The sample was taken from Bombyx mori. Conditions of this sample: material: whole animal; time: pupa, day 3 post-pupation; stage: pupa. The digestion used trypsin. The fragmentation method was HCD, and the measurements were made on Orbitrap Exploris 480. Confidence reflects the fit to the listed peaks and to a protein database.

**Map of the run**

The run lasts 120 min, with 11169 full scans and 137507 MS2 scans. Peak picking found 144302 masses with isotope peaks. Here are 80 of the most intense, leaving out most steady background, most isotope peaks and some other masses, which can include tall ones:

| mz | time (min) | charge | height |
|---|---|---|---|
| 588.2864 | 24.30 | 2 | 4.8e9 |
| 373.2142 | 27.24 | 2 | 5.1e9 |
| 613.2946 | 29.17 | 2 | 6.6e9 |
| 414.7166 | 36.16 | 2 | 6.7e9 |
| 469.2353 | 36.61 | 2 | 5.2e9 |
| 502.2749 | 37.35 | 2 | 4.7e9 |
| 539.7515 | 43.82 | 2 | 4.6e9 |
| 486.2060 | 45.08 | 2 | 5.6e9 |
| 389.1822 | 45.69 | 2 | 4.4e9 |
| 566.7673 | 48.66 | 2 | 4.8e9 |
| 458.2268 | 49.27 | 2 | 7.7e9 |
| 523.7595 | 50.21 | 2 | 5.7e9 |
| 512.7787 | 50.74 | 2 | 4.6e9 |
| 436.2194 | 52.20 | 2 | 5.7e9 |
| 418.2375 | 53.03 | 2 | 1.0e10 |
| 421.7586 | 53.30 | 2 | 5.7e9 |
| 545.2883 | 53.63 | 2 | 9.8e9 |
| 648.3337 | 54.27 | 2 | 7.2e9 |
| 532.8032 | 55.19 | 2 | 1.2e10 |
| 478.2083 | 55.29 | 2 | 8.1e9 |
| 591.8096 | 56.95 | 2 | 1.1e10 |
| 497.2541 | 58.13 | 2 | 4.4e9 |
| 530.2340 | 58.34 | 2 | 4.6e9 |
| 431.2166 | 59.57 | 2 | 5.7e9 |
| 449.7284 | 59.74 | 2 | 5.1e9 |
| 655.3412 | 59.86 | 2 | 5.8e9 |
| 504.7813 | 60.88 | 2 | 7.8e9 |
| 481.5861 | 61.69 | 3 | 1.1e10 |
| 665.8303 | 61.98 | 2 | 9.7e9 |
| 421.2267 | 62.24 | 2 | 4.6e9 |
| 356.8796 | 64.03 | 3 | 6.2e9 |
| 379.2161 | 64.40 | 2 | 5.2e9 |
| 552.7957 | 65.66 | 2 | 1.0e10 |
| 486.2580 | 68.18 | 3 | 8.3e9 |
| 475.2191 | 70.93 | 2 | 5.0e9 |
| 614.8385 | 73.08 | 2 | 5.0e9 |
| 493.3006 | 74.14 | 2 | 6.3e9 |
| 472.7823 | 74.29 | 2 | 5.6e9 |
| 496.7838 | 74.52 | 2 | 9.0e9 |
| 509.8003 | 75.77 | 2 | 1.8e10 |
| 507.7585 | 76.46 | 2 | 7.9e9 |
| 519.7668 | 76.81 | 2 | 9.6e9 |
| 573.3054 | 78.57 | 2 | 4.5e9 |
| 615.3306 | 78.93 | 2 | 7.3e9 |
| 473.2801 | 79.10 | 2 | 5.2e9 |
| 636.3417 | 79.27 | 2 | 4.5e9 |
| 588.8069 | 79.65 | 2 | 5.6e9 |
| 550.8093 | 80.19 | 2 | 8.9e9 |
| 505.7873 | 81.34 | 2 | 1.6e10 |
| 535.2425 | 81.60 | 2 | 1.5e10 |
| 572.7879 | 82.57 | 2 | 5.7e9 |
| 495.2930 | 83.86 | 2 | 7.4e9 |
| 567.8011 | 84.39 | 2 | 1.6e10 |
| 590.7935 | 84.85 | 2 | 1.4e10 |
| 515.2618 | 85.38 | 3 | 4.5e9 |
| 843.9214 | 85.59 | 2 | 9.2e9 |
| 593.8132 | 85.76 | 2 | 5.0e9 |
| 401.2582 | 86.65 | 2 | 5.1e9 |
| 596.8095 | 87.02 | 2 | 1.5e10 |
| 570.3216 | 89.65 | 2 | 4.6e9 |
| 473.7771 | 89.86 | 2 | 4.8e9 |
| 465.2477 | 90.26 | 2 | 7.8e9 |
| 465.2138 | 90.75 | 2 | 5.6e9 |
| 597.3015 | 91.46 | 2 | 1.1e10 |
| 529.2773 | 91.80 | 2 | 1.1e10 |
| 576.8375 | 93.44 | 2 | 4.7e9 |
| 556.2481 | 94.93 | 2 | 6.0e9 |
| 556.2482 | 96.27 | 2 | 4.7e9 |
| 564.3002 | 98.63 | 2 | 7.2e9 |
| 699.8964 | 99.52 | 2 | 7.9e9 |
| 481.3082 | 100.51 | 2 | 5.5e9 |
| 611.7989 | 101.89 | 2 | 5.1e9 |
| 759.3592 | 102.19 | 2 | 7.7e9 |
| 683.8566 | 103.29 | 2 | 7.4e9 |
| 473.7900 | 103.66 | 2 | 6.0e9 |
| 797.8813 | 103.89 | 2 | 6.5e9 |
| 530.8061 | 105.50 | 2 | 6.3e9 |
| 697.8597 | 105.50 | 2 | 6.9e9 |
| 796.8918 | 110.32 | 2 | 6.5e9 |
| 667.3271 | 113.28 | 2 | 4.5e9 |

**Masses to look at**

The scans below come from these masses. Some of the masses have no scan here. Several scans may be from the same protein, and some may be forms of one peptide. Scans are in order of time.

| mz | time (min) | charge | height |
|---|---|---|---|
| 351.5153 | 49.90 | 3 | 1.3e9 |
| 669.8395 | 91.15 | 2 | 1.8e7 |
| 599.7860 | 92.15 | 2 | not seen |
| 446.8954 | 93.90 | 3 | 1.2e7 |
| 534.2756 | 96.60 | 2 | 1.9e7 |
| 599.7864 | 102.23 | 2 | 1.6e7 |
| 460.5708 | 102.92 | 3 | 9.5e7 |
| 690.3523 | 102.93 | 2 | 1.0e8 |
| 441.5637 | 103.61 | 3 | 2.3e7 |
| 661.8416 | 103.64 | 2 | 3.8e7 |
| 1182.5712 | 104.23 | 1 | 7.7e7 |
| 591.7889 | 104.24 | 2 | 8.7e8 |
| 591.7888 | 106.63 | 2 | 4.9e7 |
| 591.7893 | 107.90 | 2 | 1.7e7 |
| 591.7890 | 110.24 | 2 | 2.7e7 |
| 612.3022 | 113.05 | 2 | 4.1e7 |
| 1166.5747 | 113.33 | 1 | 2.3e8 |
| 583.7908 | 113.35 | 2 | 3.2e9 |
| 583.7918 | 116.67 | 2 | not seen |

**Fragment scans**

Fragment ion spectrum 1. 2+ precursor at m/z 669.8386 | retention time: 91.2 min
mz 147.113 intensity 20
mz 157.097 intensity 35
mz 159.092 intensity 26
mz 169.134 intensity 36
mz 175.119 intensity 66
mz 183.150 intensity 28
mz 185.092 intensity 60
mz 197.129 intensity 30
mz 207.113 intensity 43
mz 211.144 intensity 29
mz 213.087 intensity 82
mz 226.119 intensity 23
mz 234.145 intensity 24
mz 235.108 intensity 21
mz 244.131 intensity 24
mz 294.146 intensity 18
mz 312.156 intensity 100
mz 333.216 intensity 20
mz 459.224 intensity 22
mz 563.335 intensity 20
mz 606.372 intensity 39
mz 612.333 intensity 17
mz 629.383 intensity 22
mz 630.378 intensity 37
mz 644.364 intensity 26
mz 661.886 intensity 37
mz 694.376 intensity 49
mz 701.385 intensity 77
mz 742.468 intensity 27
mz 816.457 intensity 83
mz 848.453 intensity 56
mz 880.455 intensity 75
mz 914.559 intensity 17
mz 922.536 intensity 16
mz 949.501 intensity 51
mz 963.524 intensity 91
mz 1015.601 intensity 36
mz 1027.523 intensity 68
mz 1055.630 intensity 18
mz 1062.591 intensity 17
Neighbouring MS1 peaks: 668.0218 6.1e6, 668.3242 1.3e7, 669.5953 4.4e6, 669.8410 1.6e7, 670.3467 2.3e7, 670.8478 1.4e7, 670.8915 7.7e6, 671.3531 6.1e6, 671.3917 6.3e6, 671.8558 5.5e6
What each peak is: y(1) 175.12, y(4) 563.34, y(5) 694.38, y(6) 880.46, y(7) 1027.52, y(9)(2+) 612.33, b(2) 213.09, b(3) 312.16, b(4) 459.22, y(5)-CH4SO 630.38, y(6)-CH4SO 816.46, y(7)-CH4SO 963.52, y(8)-CH4SO 1062.59, b(3)-H2O 294.15, a(2) 185.09, Imm-W 159.09
Plausible peptides:
- DPVFWMIM(ox)KR | 0.95
Source protein: Sex-specific storage-protein 1 (SP1, P09179)

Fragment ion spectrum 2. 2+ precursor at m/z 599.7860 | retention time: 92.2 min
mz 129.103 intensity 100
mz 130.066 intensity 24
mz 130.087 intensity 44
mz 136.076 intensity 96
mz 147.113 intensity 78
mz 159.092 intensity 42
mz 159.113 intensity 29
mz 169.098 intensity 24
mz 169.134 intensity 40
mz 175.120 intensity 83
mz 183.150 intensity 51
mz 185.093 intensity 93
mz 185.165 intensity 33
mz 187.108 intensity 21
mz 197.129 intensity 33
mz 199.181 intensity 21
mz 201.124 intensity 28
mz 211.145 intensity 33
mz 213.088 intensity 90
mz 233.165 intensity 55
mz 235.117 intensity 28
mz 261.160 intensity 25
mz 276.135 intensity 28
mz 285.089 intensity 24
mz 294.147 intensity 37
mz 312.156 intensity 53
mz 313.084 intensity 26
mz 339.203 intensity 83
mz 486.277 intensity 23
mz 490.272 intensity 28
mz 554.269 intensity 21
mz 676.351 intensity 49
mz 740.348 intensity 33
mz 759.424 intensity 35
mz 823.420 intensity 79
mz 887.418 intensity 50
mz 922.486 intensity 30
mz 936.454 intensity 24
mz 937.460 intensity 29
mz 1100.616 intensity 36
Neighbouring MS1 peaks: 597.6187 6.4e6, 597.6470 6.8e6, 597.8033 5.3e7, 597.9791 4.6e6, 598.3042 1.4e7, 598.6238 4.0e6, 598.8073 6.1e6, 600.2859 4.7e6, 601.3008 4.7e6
Compared with scan 1, the neutral mass is about 140.11 Da lighter. Recurring here: scan 1's b(2) and b(3). Moved by the same mass: scan 1's y(5) to 554.27 (y(4) here), y(6) to 740.35 (y(5) here), y(7) to 887.42 (y(6) here).
What each peak is: y(1) 147.11, y(2) 294.15, y(4) 554.27, y(5) 740.35, y(6) 887.42, b(2) 213.09, b(3) 312.16, y(1)-H2O 129.10, y(1)-NH3 130.09, y(4)-CH4SO 490.27, y(5)-CH4SO 676.35, y(6)-CH4SO 823.42, y(7)-CH4SO 922.49, a(2) 185.09, Imm-W 159.09
Plausible peptides:
- DPVFWM(ox)IM(ox)K | 0.99
Source protein: Sex-specific storage-protein 1 (SP1, P09179)

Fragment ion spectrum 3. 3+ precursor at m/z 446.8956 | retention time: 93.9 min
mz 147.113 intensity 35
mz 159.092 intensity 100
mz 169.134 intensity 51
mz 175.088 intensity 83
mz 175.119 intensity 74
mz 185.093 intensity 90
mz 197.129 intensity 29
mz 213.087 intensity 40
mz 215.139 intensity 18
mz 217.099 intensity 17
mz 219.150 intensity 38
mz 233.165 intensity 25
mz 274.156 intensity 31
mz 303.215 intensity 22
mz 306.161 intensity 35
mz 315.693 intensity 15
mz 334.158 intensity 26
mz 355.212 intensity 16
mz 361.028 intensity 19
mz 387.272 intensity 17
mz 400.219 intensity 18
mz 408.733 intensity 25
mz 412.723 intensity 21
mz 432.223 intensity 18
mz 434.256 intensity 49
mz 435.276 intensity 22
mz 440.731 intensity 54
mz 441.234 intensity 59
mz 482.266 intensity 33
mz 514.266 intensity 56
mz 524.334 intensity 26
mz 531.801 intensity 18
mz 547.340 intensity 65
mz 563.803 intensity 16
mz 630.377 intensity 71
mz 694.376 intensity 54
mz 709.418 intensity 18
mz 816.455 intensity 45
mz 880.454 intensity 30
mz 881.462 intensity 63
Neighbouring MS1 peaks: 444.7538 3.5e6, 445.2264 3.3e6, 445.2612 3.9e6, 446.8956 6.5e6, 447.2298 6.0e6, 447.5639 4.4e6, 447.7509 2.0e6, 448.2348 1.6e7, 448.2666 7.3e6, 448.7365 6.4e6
Same neutral mass as scan 1, in a different charge state, but 3 min later. A modification may sit on another residue here, which would move the fragments between the two sites. Shared peaks include scan 1's b(2), y(1), y(5) and y(6).
What each peak is: y(1) 175.12, y(2) 303.22, y(3) 434.26, y(4) 547.34, y(5) 694.38, y(6) 880.45, y(6)(2+) 440.73, y(7)(2+) 514.27, y(8)(2+) 563.80, b(2) 213.09, y(5)-CH4SO 630.38, y(6)-CH4SO 816.46, y(6)-CH4SO(2+) 408.73, y(6)-NH3(2+) 432.22, y(7)-CH4SO(2+) 482.27, y(8)-CH4SO(2+) 531.80, a(2) 185.09, int PV-CO 169.13, int PV 197.13, int FW-CO 306.16, int FW 334.16, Imm-W 159.09, y(6)(2+) M+1 441.23
Plausible peptides:
- DPVFWM(ox)IMKR | 0.99
Source protein: Sex-specific storage-protein 1 (SP1, P09179)

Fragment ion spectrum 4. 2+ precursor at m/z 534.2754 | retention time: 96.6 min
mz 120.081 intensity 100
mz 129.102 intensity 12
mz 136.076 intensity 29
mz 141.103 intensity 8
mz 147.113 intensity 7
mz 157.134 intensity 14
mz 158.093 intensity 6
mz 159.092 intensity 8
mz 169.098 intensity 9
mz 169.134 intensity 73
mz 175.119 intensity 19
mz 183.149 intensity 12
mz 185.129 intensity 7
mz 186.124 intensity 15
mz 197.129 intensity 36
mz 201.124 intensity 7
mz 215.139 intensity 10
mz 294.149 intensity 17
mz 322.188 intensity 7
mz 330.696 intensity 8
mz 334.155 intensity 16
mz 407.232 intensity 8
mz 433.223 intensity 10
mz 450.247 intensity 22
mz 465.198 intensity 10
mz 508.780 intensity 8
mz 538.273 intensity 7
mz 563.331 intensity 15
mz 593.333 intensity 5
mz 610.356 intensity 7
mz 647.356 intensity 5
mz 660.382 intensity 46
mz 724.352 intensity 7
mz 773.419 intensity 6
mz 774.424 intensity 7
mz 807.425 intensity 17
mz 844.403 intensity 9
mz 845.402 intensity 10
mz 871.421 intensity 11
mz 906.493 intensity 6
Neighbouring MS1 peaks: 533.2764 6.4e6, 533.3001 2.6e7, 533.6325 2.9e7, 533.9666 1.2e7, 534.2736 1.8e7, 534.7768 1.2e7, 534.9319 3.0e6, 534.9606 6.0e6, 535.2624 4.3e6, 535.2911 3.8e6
What each peak is: y(1) 147.11, y(2) 294.15, y(3) 407.23, y(4) 538.27, y(5) 724.35, y(6) 871.42, b(2) 197.13, y(1)-H2O 129.10, y(6)-CH4SO 807.43, y(7)-CH4SO 906.49, a(2) 169.13, int FW 334.16, int VFW 433.22, int FWM 465.20, Imm-F 120.08, Imm-W 159.09
Plausible peptides:
- PVFWMIM(ox)K | 0.99
Source protein: Sex-specific storage-protein 1 (SP1, P09179)

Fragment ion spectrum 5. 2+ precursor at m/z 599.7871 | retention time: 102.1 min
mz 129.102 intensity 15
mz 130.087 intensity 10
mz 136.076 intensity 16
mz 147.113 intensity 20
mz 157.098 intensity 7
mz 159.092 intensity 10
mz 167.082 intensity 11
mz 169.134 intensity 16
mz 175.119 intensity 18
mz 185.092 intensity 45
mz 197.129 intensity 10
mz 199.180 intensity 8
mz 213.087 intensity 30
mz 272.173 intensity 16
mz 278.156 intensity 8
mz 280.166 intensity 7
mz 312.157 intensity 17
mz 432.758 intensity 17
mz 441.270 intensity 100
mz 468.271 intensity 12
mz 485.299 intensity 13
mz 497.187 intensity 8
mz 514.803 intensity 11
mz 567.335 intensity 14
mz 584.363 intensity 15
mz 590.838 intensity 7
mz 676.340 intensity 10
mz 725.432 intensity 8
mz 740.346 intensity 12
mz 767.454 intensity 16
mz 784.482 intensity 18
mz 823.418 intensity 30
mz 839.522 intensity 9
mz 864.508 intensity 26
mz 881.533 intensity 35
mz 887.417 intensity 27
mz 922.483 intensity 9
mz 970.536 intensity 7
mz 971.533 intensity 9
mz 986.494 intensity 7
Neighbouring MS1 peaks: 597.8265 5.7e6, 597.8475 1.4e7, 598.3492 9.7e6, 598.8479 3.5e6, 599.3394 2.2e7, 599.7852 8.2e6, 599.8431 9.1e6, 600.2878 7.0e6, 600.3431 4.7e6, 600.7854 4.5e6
The same precursor as scan 2, but 10 min later. The peaks in common include scan 2's b(2), b(3), y(1), y(5) and y(6).
What each peak is: y(1) 147.11, y(5) 740.35, y(6) 887.42, y(7) 986.49, b(2) 213.09, b(3) 312.16, y(1)-H2O 129.10, y(1)-NH3 130.09, y(6)-CH4SO 823.42, y(7)-CH4SO 922.48, a(2) 185.09, Imm-W 159.09
Plausible peptides:
- DPVFWM(ox)IM(ox)K | 0.98
Source protein: Sex-specific storage-protein 1 (SP1, P09179)

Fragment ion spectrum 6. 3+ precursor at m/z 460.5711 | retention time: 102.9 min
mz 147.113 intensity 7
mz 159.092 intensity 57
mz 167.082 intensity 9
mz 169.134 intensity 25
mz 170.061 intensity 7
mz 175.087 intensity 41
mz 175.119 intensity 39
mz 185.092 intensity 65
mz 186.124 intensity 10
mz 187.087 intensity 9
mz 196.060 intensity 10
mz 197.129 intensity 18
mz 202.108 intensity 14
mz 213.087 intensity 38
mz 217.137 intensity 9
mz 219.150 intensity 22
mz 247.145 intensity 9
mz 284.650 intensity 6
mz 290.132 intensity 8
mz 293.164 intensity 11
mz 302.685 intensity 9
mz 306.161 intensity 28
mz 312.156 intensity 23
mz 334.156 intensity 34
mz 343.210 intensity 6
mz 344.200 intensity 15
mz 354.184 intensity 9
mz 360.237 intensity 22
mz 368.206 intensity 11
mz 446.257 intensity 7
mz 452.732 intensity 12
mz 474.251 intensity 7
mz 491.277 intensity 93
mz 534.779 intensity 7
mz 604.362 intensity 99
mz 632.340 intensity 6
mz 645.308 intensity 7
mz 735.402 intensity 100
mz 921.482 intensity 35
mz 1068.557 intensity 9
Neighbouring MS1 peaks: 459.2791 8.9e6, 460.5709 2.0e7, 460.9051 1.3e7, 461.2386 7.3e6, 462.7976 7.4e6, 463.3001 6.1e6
Against scan 3, this peptide measures about 41.03 Da heavier. Recurring here: scan 3's b(2) and y(1). Shifted by that mass, divided by the ion's charge: that scan's y(5) to 735.40, y(6) to 921.48, y(7)(2+) to 534.78.
What each peak is: y(1) 175.12, y(2) 360.24, y(3) 491.28, y(4) 604.36, y(4)(2+) 302.69, y(5) 735.40, y(5)(2+) 368.21, y(6) 921.48, y(7) 1068.56, y(7)(2+) 534.78, b(2) 213.09, b(3) 312.16, b(5) 645.31, y(2)-NH3 343.21, y(3)-NH3 474.25, y(6)-NH3(2+) 452.73, a(2) 185.09, int PV-CO 169.13, int PV 197.13, int VF-CO 219.15, int VF 247.15, int FW-CO 306.16, int FW 334.16, int PVF 344.20, Imm-W 159.09
Plausible peptides:
- DPVFWMIMK(cam)R | 0.75
- something unlisted | 0.25
Source protein: Sex-specific storage-protein 1 (SP1, P09179), if the peptide is right

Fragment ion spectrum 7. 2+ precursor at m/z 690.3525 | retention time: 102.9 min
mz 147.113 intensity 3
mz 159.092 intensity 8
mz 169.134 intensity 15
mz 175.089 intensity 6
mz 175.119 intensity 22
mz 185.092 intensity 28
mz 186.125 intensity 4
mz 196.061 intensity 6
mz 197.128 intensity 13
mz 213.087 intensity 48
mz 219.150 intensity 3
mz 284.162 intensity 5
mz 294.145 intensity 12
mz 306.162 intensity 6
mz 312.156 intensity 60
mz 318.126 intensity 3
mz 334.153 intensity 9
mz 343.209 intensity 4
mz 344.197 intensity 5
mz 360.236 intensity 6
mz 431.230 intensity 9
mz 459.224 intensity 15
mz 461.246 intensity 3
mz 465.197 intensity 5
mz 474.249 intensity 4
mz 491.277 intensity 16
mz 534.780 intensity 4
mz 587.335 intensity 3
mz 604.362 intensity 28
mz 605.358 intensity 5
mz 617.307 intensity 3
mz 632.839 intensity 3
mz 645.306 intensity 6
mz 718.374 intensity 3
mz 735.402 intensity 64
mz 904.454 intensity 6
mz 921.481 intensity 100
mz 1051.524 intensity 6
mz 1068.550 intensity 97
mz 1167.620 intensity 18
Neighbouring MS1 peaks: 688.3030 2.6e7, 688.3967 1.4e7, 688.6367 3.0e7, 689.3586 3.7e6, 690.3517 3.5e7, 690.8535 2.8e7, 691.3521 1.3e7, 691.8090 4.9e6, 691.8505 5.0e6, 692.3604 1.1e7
Compared with scan 3, the neutral mass is about 41.03 Da heavier. Recurring here: scan 3's b(2) and y(1). Moved by the same mass, divided by the ion's charge: that scan's y(5) to 735.40, y(6) to 921.48, y(6)(2+) to 461.25, y(7)(2+) to 534.78.
What each peak is: y(1) 175.12, y(2) 360.24, y(3) 491.28, y(4) 604.36, y(5) 735.40, y(6) 921.48, y(6)(2+) 461.25, y(7) 1068.55, y(7)(2+) 534.78, y(8) 1167.62, y(9)(2+) 632.84, b(2) 213.09, b(3) 312.16, b(4) 459.22, b(5) 645.31, y(2)-NH3 343.21, y(3)-NH3 474.25, y(4)-NH3 587.34, y(5)-NH3 718.37, y(6)-NH3 904.45, y(7)-NH3 1051.52, b(3)-H2O 294.15, a(2) 185.09, a(3) 284.16, a(4) 431.23, a(5) 617.31, int PV-CO 169.13, int PV 197.13, int FW-CO 306.16, int WM 318.13, int FW 334.15, int PVF 344.20, int FWM 465.20, Imm-W 159.09
Plausible peptides:
- DPVFWMIMK(cam)R | 0.75
- something unlisted | 0.25
Source protein: Sex-specific storage-protein 1 (SP1, P09179), if the peptide is right

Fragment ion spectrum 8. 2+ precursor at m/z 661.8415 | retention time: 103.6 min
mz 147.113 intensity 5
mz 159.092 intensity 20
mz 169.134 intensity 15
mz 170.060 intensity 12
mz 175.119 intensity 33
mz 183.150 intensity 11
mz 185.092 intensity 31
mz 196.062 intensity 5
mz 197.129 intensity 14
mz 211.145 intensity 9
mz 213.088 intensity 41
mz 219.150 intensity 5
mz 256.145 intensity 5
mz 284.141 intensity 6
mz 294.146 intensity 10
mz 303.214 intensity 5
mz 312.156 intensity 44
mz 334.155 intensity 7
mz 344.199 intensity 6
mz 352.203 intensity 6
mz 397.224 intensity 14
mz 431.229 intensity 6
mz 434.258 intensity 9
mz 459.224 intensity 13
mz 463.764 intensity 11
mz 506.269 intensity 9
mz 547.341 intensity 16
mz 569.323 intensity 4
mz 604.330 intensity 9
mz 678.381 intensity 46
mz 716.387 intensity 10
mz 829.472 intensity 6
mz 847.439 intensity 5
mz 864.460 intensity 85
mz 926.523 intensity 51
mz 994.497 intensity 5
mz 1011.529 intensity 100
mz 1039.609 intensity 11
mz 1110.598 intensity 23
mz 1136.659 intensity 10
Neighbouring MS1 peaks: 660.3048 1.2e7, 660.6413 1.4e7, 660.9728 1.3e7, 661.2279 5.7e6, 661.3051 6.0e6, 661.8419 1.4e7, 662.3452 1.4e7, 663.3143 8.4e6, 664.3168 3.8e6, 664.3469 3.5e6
Relative to scan 1, this peptide measures about 15.99 Da lighter. The peaks in common include scan 1's b(2), b(3), b(4) and y(1). Moved by the same mass, divided by the ion's charge: scan 1's y(4) to 547.34, y(5) to 678.38, y(6) to 864.46, y(7) to 1011.53, y(9)(2+) to 604.33.
What each peak is: y(1) 175.12, y(2) 303.21, y(3) 434.26, y(4) 547.34, y(5) 678.38, y(6) 864.46, y(7) 1011.53, y(7)(2+) 506.27, y(8) 1110.60, y(9)(2+) 604.33, b(2) 213.09, b(3) 312.16, b(4) 459.22, y(6)-NH3 847.44, y(7)-NH3 994.50, b(3)-H2O 294.15, a(2) 185.09, a(4) 431.23, int PV-CO 169.13, int PV 197.13, int FW 334.16, int PVF 344.20, Imm-W 159.09
Plausible peptides:
- DPVFWMIMKR | 0.99
Source protein: Sex-specific storage-protein 1 (SP1, P09179)

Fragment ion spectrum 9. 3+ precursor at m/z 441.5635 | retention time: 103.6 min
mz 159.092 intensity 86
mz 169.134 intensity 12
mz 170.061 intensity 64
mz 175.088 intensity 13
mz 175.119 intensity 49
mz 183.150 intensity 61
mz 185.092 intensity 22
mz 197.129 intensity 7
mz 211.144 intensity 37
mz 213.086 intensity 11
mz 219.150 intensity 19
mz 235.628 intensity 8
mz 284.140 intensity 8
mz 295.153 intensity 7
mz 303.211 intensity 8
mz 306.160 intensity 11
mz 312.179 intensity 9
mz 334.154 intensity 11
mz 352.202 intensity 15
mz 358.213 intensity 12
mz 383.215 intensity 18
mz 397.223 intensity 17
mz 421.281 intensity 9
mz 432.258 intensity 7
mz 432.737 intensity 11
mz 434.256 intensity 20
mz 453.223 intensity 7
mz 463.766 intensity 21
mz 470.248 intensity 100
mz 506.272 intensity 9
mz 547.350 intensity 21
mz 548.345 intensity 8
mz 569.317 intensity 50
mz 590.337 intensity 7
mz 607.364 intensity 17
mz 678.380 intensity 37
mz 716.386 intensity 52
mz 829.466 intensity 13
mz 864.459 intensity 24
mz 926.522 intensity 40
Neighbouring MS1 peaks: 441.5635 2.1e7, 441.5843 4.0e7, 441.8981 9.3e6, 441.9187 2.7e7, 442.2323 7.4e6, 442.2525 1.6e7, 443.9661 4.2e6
Same neutral mass as scan 8, in a different charge state and at about the same time. Shared peaks include that scan's b(2), y(1), y(2), y(3), y(5), y(6) and y(7)(2+).
What each peak is: y(1) 175.12, y(2) 303.21, y(3) 434.26, y(5) 678.38, y(6) 864.46, y(6)(2+) 432.74, y(7)(2+) 506.27, b(2) 213.09, a(2) 185.09, Imm-W 159.09
Plausible peptides:
- DPVFWMIMKR | 0.99
Source protein: Sex-specific storage-protein 1 (SP1, P09179)
Probable co-eluting peptide: WPLPLFVSAHR/3 at m/z 441.58, with b(2) 284.14, y(2) 312.18, y(3) 383.22, b(3) 397.22, y(4) 470.25, y(5) 569.32, b(5) 607.36, y(6) 716.39, y(7) 829.47, y(8) 926.52

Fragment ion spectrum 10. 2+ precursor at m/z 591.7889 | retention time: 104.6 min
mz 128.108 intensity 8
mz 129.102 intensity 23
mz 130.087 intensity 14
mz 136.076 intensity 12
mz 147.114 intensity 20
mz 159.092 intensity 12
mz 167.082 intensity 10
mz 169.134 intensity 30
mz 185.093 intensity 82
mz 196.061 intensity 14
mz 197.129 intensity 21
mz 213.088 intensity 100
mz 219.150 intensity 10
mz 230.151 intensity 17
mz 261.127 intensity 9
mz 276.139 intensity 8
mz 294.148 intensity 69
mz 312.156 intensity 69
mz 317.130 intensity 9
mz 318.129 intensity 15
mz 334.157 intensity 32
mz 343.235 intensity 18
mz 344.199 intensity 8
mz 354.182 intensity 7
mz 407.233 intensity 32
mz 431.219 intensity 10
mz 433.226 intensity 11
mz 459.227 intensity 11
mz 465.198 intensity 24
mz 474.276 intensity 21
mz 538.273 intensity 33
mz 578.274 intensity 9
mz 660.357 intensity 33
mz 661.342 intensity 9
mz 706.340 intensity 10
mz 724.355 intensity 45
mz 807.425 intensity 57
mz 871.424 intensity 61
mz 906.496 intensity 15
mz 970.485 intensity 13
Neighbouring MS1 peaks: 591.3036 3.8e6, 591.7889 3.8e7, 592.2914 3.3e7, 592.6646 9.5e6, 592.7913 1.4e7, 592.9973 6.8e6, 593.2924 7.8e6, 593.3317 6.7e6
Compared with scan 2, the neutral mass is about 15.99 Da lighter. Recurring here: that scan's b(2), b(3), y(1) and y(2). Shifted by that mass: scan 2's y(4) to 538.27, y(5) to 724.36, y(6) to 871.42.
What each peak is: y(1) 147.11, y(2) 294.15, y(3) 407.23, y(4) 538.27, y(5) 724.36, y(6) 871.42, y(7) 970.49, b(2) 213.09, b(3) 312.16, b(4) 459.23, y(1)-H2O 129.10, y(1)-NH3 130.09, y(2)-CH4SO 230.15, y(2)-H2O 276.14, y(3)-CH4SO 343.24, y(4)-CH4SO 474.28, y(4)-NH3(2+) 261.13, y(5)-CH4SO 660.36, y(6)-CH4SO 807.43, y(7)-CH4SO 906.50, a(2) 185.09, int PV-CO 169.13, int PV 197.13, int WM 318.13, int FW 334.16, int PVF 344.20, int VFW 433.23, int FWM 465.20, Imm-W 159.09
Plausible peptides:
- DPVFWMIM(ox)K | 0.99
Source protein: Sex-specific storage-protein 1 (SP1, P09179)

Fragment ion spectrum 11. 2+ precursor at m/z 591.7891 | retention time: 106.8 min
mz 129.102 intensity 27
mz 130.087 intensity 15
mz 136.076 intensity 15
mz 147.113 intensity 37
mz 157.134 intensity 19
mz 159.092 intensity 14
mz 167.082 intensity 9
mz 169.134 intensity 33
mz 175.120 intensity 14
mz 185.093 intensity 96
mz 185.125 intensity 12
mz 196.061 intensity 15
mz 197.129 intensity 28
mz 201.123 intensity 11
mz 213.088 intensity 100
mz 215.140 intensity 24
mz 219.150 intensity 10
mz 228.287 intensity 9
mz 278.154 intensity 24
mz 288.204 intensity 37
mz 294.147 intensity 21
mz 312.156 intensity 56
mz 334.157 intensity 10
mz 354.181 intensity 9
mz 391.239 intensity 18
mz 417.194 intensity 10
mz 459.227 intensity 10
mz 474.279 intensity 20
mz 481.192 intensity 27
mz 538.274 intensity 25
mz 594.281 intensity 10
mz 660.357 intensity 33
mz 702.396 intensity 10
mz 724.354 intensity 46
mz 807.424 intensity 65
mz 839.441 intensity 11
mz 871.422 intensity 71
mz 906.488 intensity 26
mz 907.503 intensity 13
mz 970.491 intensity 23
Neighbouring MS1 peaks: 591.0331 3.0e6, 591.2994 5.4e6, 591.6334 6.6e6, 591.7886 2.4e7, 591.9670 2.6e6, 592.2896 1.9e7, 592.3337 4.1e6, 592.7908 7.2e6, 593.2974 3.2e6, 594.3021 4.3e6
Same precursor as scan 10, but 2 min later. A modification may sit on another residue here, which would move the fragments between the two sites. Recurring here: that scan's b(2), b(3), b(4), y(1), y(4), y(5), y(6) and y(7).
What each peak is: y(1) 147.11, y(2) 278.15, y(3) 391.24, y(4) 538.27, y(5) 724.35, y(6) 871.42, y(7) 970.49, b(2) 213.09, b(3) 312.16, b(4) 459.23, y(1)-H2O 129.10, y(1)-NH3 130.09, y(4)-CH4SO 474.28, y(5)-CH4SO 660.36, y(6)-CH4SO 807.42, y(7)-CH4SO 906.49, b(3)-H2O 294.15, a(2) 185.09, int PV-CO 169.13, int PV 197.13, int FW 334.16, int FWM(ox) 481.19, Imm-W 159.09
Plausible peptides:
- DPVFWM(ox)IMK | 0.99
Source protein: Sex-specific storage-protein 1 (SP1, P09179)

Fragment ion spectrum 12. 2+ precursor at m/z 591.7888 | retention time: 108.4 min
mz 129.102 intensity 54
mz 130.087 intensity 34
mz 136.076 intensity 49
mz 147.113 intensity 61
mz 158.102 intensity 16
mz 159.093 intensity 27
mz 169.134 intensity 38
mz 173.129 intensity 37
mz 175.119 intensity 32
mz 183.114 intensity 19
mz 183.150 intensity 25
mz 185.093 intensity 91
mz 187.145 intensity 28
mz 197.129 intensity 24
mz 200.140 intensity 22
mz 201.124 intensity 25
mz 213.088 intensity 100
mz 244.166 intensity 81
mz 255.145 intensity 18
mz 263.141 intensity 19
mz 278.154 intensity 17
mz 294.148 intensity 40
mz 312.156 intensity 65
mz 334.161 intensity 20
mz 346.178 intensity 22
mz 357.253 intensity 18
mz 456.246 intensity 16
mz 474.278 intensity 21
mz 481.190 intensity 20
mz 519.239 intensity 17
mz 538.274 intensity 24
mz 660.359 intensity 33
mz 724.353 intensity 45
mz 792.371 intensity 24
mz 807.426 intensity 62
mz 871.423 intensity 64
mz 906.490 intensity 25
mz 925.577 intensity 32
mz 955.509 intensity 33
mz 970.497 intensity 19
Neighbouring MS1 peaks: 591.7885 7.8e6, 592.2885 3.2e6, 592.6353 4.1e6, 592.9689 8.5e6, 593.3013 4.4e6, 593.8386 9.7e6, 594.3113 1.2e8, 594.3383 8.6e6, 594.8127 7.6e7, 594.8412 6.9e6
Same precursor as scan 10, but 4 min later. A modification may sit on another residue here, which would move the fragments between the two sites. Recurring here: scan 10's b(2), b(3), y(1), y(4), y(5), y(6) and y(7).
What each peak is: y(1) 147.11, y(2) 278.15, y(4) 538.27, y(5) 724.35, y(6) 871.42, y(7) 970.50, b(2) 213.09, b(3) 312.16, y(1)-H2O 129.10, y(1)-NH3 130.09, y(4)-CH4SO 474.28, y(5)-CH4SO 660.36, y(6)-CH4SO 807.43, y(7)-CH4SO 906.49, b(3)-H2O 294.15, a(2) 185.09, int PV-CO 169.13, int PV 197.13, int FWM(ox) 481.19, Imm-W 159.09
Plausible peptides:
- DPVFWM(ox)IMK | 0.65
- DPVFWMIM(ox)K | 0.35
Source protein: Sex-specific storage-protein 1 (SP1, P09179)

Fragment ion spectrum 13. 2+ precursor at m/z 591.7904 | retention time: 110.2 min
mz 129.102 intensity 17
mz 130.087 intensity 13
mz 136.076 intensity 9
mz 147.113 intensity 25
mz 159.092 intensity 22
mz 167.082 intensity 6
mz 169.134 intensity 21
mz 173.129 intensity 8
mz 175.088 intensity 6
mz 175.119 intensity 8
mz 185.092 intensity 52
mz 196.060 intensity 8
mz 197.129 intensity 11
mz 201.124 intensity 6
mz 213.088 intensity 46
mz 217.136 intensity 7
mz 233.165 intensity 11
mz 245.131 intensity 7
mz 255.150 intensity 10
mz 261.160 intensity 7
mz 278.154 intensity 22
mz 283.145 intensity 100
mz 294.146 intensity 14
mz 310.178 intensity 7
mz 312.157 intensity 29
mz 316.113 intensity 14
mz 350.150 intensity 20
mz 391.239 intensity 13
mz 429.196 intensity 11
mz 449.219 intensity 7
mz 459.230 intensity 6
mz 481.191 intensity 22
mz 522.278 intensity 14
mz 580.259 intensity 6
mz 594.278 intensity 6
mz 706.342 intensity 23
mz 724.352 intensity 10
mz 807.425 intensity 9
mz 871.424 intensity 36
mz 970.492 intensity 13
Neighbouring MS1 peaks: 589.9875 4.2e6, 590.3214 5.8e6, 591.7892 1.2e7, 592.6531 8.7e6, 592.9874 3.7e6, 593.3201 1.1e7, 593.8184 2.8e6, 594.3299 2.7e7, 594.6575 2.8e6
The same precursor as scan 11, but 3 min later. The peaks in common include that scan's b(3), b(4), y(1), y(2), y(3), y(5), y(6) and y(7).
What each peak is: y(1) 147.11, y(2) 278.15, y(3) 391.24, y(5) 724.35, y(6) 871.42, y(7) 970.49, b(2) 213.09, b(3) 312.16, b(4) 459.23, y(1)-H2O 129.10, y(1)-NH3 130.09, y(6)-CH4SO 807.43, b(3)-H2O 294.15, a(2) 185.09, int PV-CO 169.13, int PV 197.13, int IM-CO 217.14, int IM 245.13, int FWM(ox) 481.19, int VFWM(ox) 580.26, int FWM(ox)I 594.28, Imm-W 159.09
Plausible peptides:
- DPVFWM(ox)IMK | 0.95
Source protein: Sex-specific storage-protein 1 (SP1, P09179)

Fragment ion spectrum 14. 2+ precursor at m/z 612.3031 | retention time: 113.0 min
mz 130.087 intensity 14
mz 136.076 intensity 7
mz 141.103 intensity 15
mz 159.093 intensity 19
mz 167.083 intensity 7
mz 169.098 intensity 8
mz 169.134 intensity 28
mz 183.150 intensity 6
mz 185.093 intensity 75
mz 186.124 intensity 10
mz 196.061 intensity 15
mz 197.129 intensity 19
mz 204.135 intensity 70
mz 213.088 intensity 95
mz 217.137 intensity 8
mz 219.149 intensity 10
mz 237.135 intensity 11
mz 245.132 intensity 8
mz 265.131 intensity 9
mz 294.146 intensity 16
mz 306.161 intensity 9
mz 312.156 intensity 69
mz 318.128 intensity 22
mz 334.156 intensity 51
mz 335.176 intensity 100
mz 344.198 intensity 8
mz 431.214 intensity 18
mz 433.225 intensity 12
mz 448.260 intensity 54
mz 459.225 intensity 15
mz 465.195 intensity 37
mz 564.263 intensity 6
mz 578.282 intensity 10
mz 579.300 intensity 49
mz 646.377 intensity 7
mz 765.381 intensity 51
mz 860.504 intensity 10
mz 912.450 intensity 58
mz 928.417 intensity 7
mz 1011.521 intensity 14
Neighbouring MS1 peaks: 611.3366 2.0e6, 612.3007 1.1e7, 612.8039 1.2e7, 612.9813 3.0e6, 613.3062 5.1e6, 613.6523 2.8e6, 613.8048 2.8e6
Relative to scan 5, this peptide measures about 25.03 Da heavier. Recurring here: that scan's b(2) and b(3). Shifted by that mass: that scan's y(5) to 765.38, y(6) to 912.45, y(7) to 1011.52.
What each peak is: y(1) 204.14, y(2) 335.18, y(3) 448.26, y(4) 579.30, y(5) 765.38, y(6) 912.45, y(7) 1011.52, b(2) 213.09, b(3) 312.16, b(4) 459.23, y(1)-H2O 186.12, b(3)-H2O 294.15, a(2) 185.09, int PV-CO 169.13, int PV 197.13, int MI-CO 217.14, int MI 245.13, int FW-CO 306.16, int WM 318.13, int FW 334.16, int PVF 344.20, int WMI 431.21, int VFW 433.23, int FWM 465.20, int VFWM 564.26, int FWMI 578.28, Imm-W 159.09
Plausible peptides:
- DPVFWMIMK(cam) | 0.75
- something unlisted | 0.25
Source protein: Sex-specific storage-protein 1 (SP1, P09179), if the peptide is right

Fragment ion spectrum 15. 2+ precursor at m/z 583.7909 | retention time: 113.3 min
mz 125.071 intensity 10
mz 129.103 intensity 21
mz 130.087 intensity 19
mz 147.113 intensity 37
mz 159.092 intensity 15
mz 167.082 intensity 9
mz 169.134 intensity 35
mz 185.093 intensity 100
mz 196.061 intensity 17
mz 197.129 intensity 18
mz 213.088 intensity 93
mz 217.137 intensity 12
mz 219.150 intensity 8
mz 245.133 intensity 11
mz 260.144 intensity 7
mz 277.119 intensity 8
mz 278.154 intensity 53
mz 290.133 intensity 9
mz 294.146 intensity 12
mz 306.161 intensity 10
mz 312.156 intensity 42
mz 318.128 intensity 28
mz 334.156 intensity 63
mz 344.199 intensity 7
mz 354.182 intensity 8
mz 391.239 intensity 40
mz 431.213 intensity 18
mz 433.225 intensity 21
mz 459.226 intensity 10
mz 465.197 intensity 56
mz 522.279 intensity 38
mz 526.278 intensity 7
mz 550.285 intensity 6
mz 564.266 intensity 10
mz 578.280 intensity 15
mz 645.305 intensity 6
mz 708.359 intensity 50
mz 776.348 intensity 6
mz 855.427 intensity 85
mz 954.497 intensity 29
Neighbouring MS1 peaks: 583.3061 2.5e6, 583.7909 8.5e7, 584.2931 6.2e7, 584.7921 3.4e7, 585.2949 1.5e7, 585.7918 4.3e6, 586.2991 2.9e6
Relative to scan 10, this peptide measures about 16.00 Da lighter. Recurring here: scan 10's b(2), b(3), b(4) and y(1). Moved by the same mass: that scan's y(2) to 278.15, y(3) to 391.24, y(4) to 522.28, y(5) to 708.36, y(6) to 855.43.
What each peak is: y(1) 147.11, y(2) 278.15, y(3) 391.24, y(4) 522.28, y(5) 708.36, y(6) 855.43, y(7) 954.50, y(8)(2+) 526.28, b(2) 213.09, b(3) 312.16, b(4) 459.23, b(5) 645.31, b(6) 776.35, y(1)-H2O 129.10, y(1)-NH3 130.09, y(2)-H2O 260.14, b(3)-H2O 294.15, a(2) 185.09, int PV-CO 169.13, int PV 197.13, int MI-CO 217.14, int MI 245.13, int WM-CO 290.13, int FW-CO 306.16, int WM 318.13, int FW 334.16, int PVF 344.20, int WMI 431.21, int VFW 433.23, int FWM 465.20, int VFWM 564.27, int FWMI 578.28, Imm-W 159.09
Plausible peptides:
- DPVFWMIMK | 0.99
Source protein: Sex-specific storage-protein 1 (SP1, P09179)

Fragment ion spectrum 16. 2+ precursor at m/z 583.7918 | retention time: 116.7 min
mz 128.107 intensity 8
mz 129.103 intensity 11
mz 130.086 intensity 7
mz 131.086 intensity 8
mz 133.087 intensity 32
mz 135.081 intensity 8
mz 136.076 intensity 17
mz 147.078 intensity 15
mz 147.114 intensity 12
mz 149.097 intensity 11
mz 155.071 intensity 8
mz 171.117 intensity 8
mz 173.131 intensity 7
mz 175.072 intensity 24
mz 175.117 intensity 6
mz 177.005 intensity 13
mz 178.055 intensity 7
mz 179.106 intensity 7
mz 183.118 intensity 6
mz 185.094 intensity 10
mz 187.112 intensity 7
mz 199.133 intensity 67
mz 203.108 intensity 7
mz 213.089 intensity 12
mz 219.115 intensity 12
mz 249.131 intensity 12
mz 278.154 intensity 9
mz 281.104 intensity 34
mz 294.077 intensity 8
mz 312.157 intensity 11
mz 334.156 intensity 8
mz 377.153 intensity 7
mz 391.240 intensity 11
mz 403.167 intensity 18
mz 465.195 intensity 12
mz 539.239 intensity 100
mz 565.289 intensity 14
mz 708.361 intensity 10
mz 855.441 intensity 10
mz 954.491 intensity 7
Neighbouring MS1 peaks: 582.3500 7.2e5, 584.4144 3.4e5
Same precursor as scan 15, but 3 min later. Shared peaks include that scan's b(2), b(3), y(1), y(2), y(3), y(5) and y(7).
What each peak is: y(1) 147.11, y(2) 278.15, y(3) 391.24, y(5) 708.36, y(7) 954.49, b(2) 213.09, b(3) 312.16, y(1)-H2O 129.10, y(1)-NH3 130.09, a(2) 185.09
Plausible peptides:
- DPVFWMIMK | 0.99
Source protein: Sex-specific storage-protein 1 (SP1, P09179)

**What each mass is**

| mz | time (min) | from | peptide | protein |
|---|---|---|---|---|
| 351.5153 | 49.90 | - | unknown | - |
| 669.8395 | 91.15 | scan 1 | DPVFWMIM(ox)KR | SP1 |
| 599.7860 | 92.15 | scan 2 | DPVFWM(ox)IM(ox)K | SP1 |
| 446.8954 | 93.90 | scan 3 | DPVFWM(ox)IMKR | SP1 |
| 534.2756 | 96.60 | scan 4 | PVFWMIM(ox)K | SP1 |
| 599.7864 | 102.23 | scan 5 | DPVFWM(ox)IM(ox)K | SP1 |
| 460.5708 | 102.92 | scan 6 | DPVFWMIMK(cam)R (uncertain) | SP1, if the peptide is right |
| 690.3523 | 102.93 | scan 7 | DPVFWMIMK(cam)R (uncertain) | SP1, if the peptide is right |
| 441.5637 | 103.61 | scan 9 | DPVFWMIMKR | SP1 |
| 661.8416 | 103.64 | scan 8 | DPVFWMIMKR | SP1 |
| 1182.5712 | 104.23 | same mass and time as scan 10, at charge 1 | DPVFWMIM(ox)K | SP1 |
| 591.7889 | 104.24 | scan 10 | DPVFWMIM(ox)K | SP1 |
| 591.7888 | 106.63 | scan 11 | DPVFWM(ox)IMK | SP1 |
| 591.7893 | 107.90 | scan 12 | DPVFWM(ox)IMK (site uncertain) | SP1 |
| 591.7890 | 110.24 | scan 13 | DPVFWM(ox)IMK | SP1 |
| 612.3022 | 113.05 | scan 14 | DPVFWMIMK(cam) (uncertain) | SP1, if the peptide is right |
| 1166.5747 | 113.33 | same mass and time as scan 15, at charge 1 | DPVFWMIMK | SP1 |
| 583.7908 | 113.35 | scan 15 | DPVFWMIMK | SP1 |
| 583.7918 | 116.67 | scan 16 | DPVFWMIMK | SP1 |

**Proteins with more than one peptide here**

- Scans 1, 2, 3, 4, 5, 8, 9, 10, 11, 12, 13, 15 and 16: 3 peptides of Sex-specific storage-protein 1 (SP1, P09179). These scans cover residues 426-435 of its 747 residues. Scans 6, 7 and 14 may belong here too.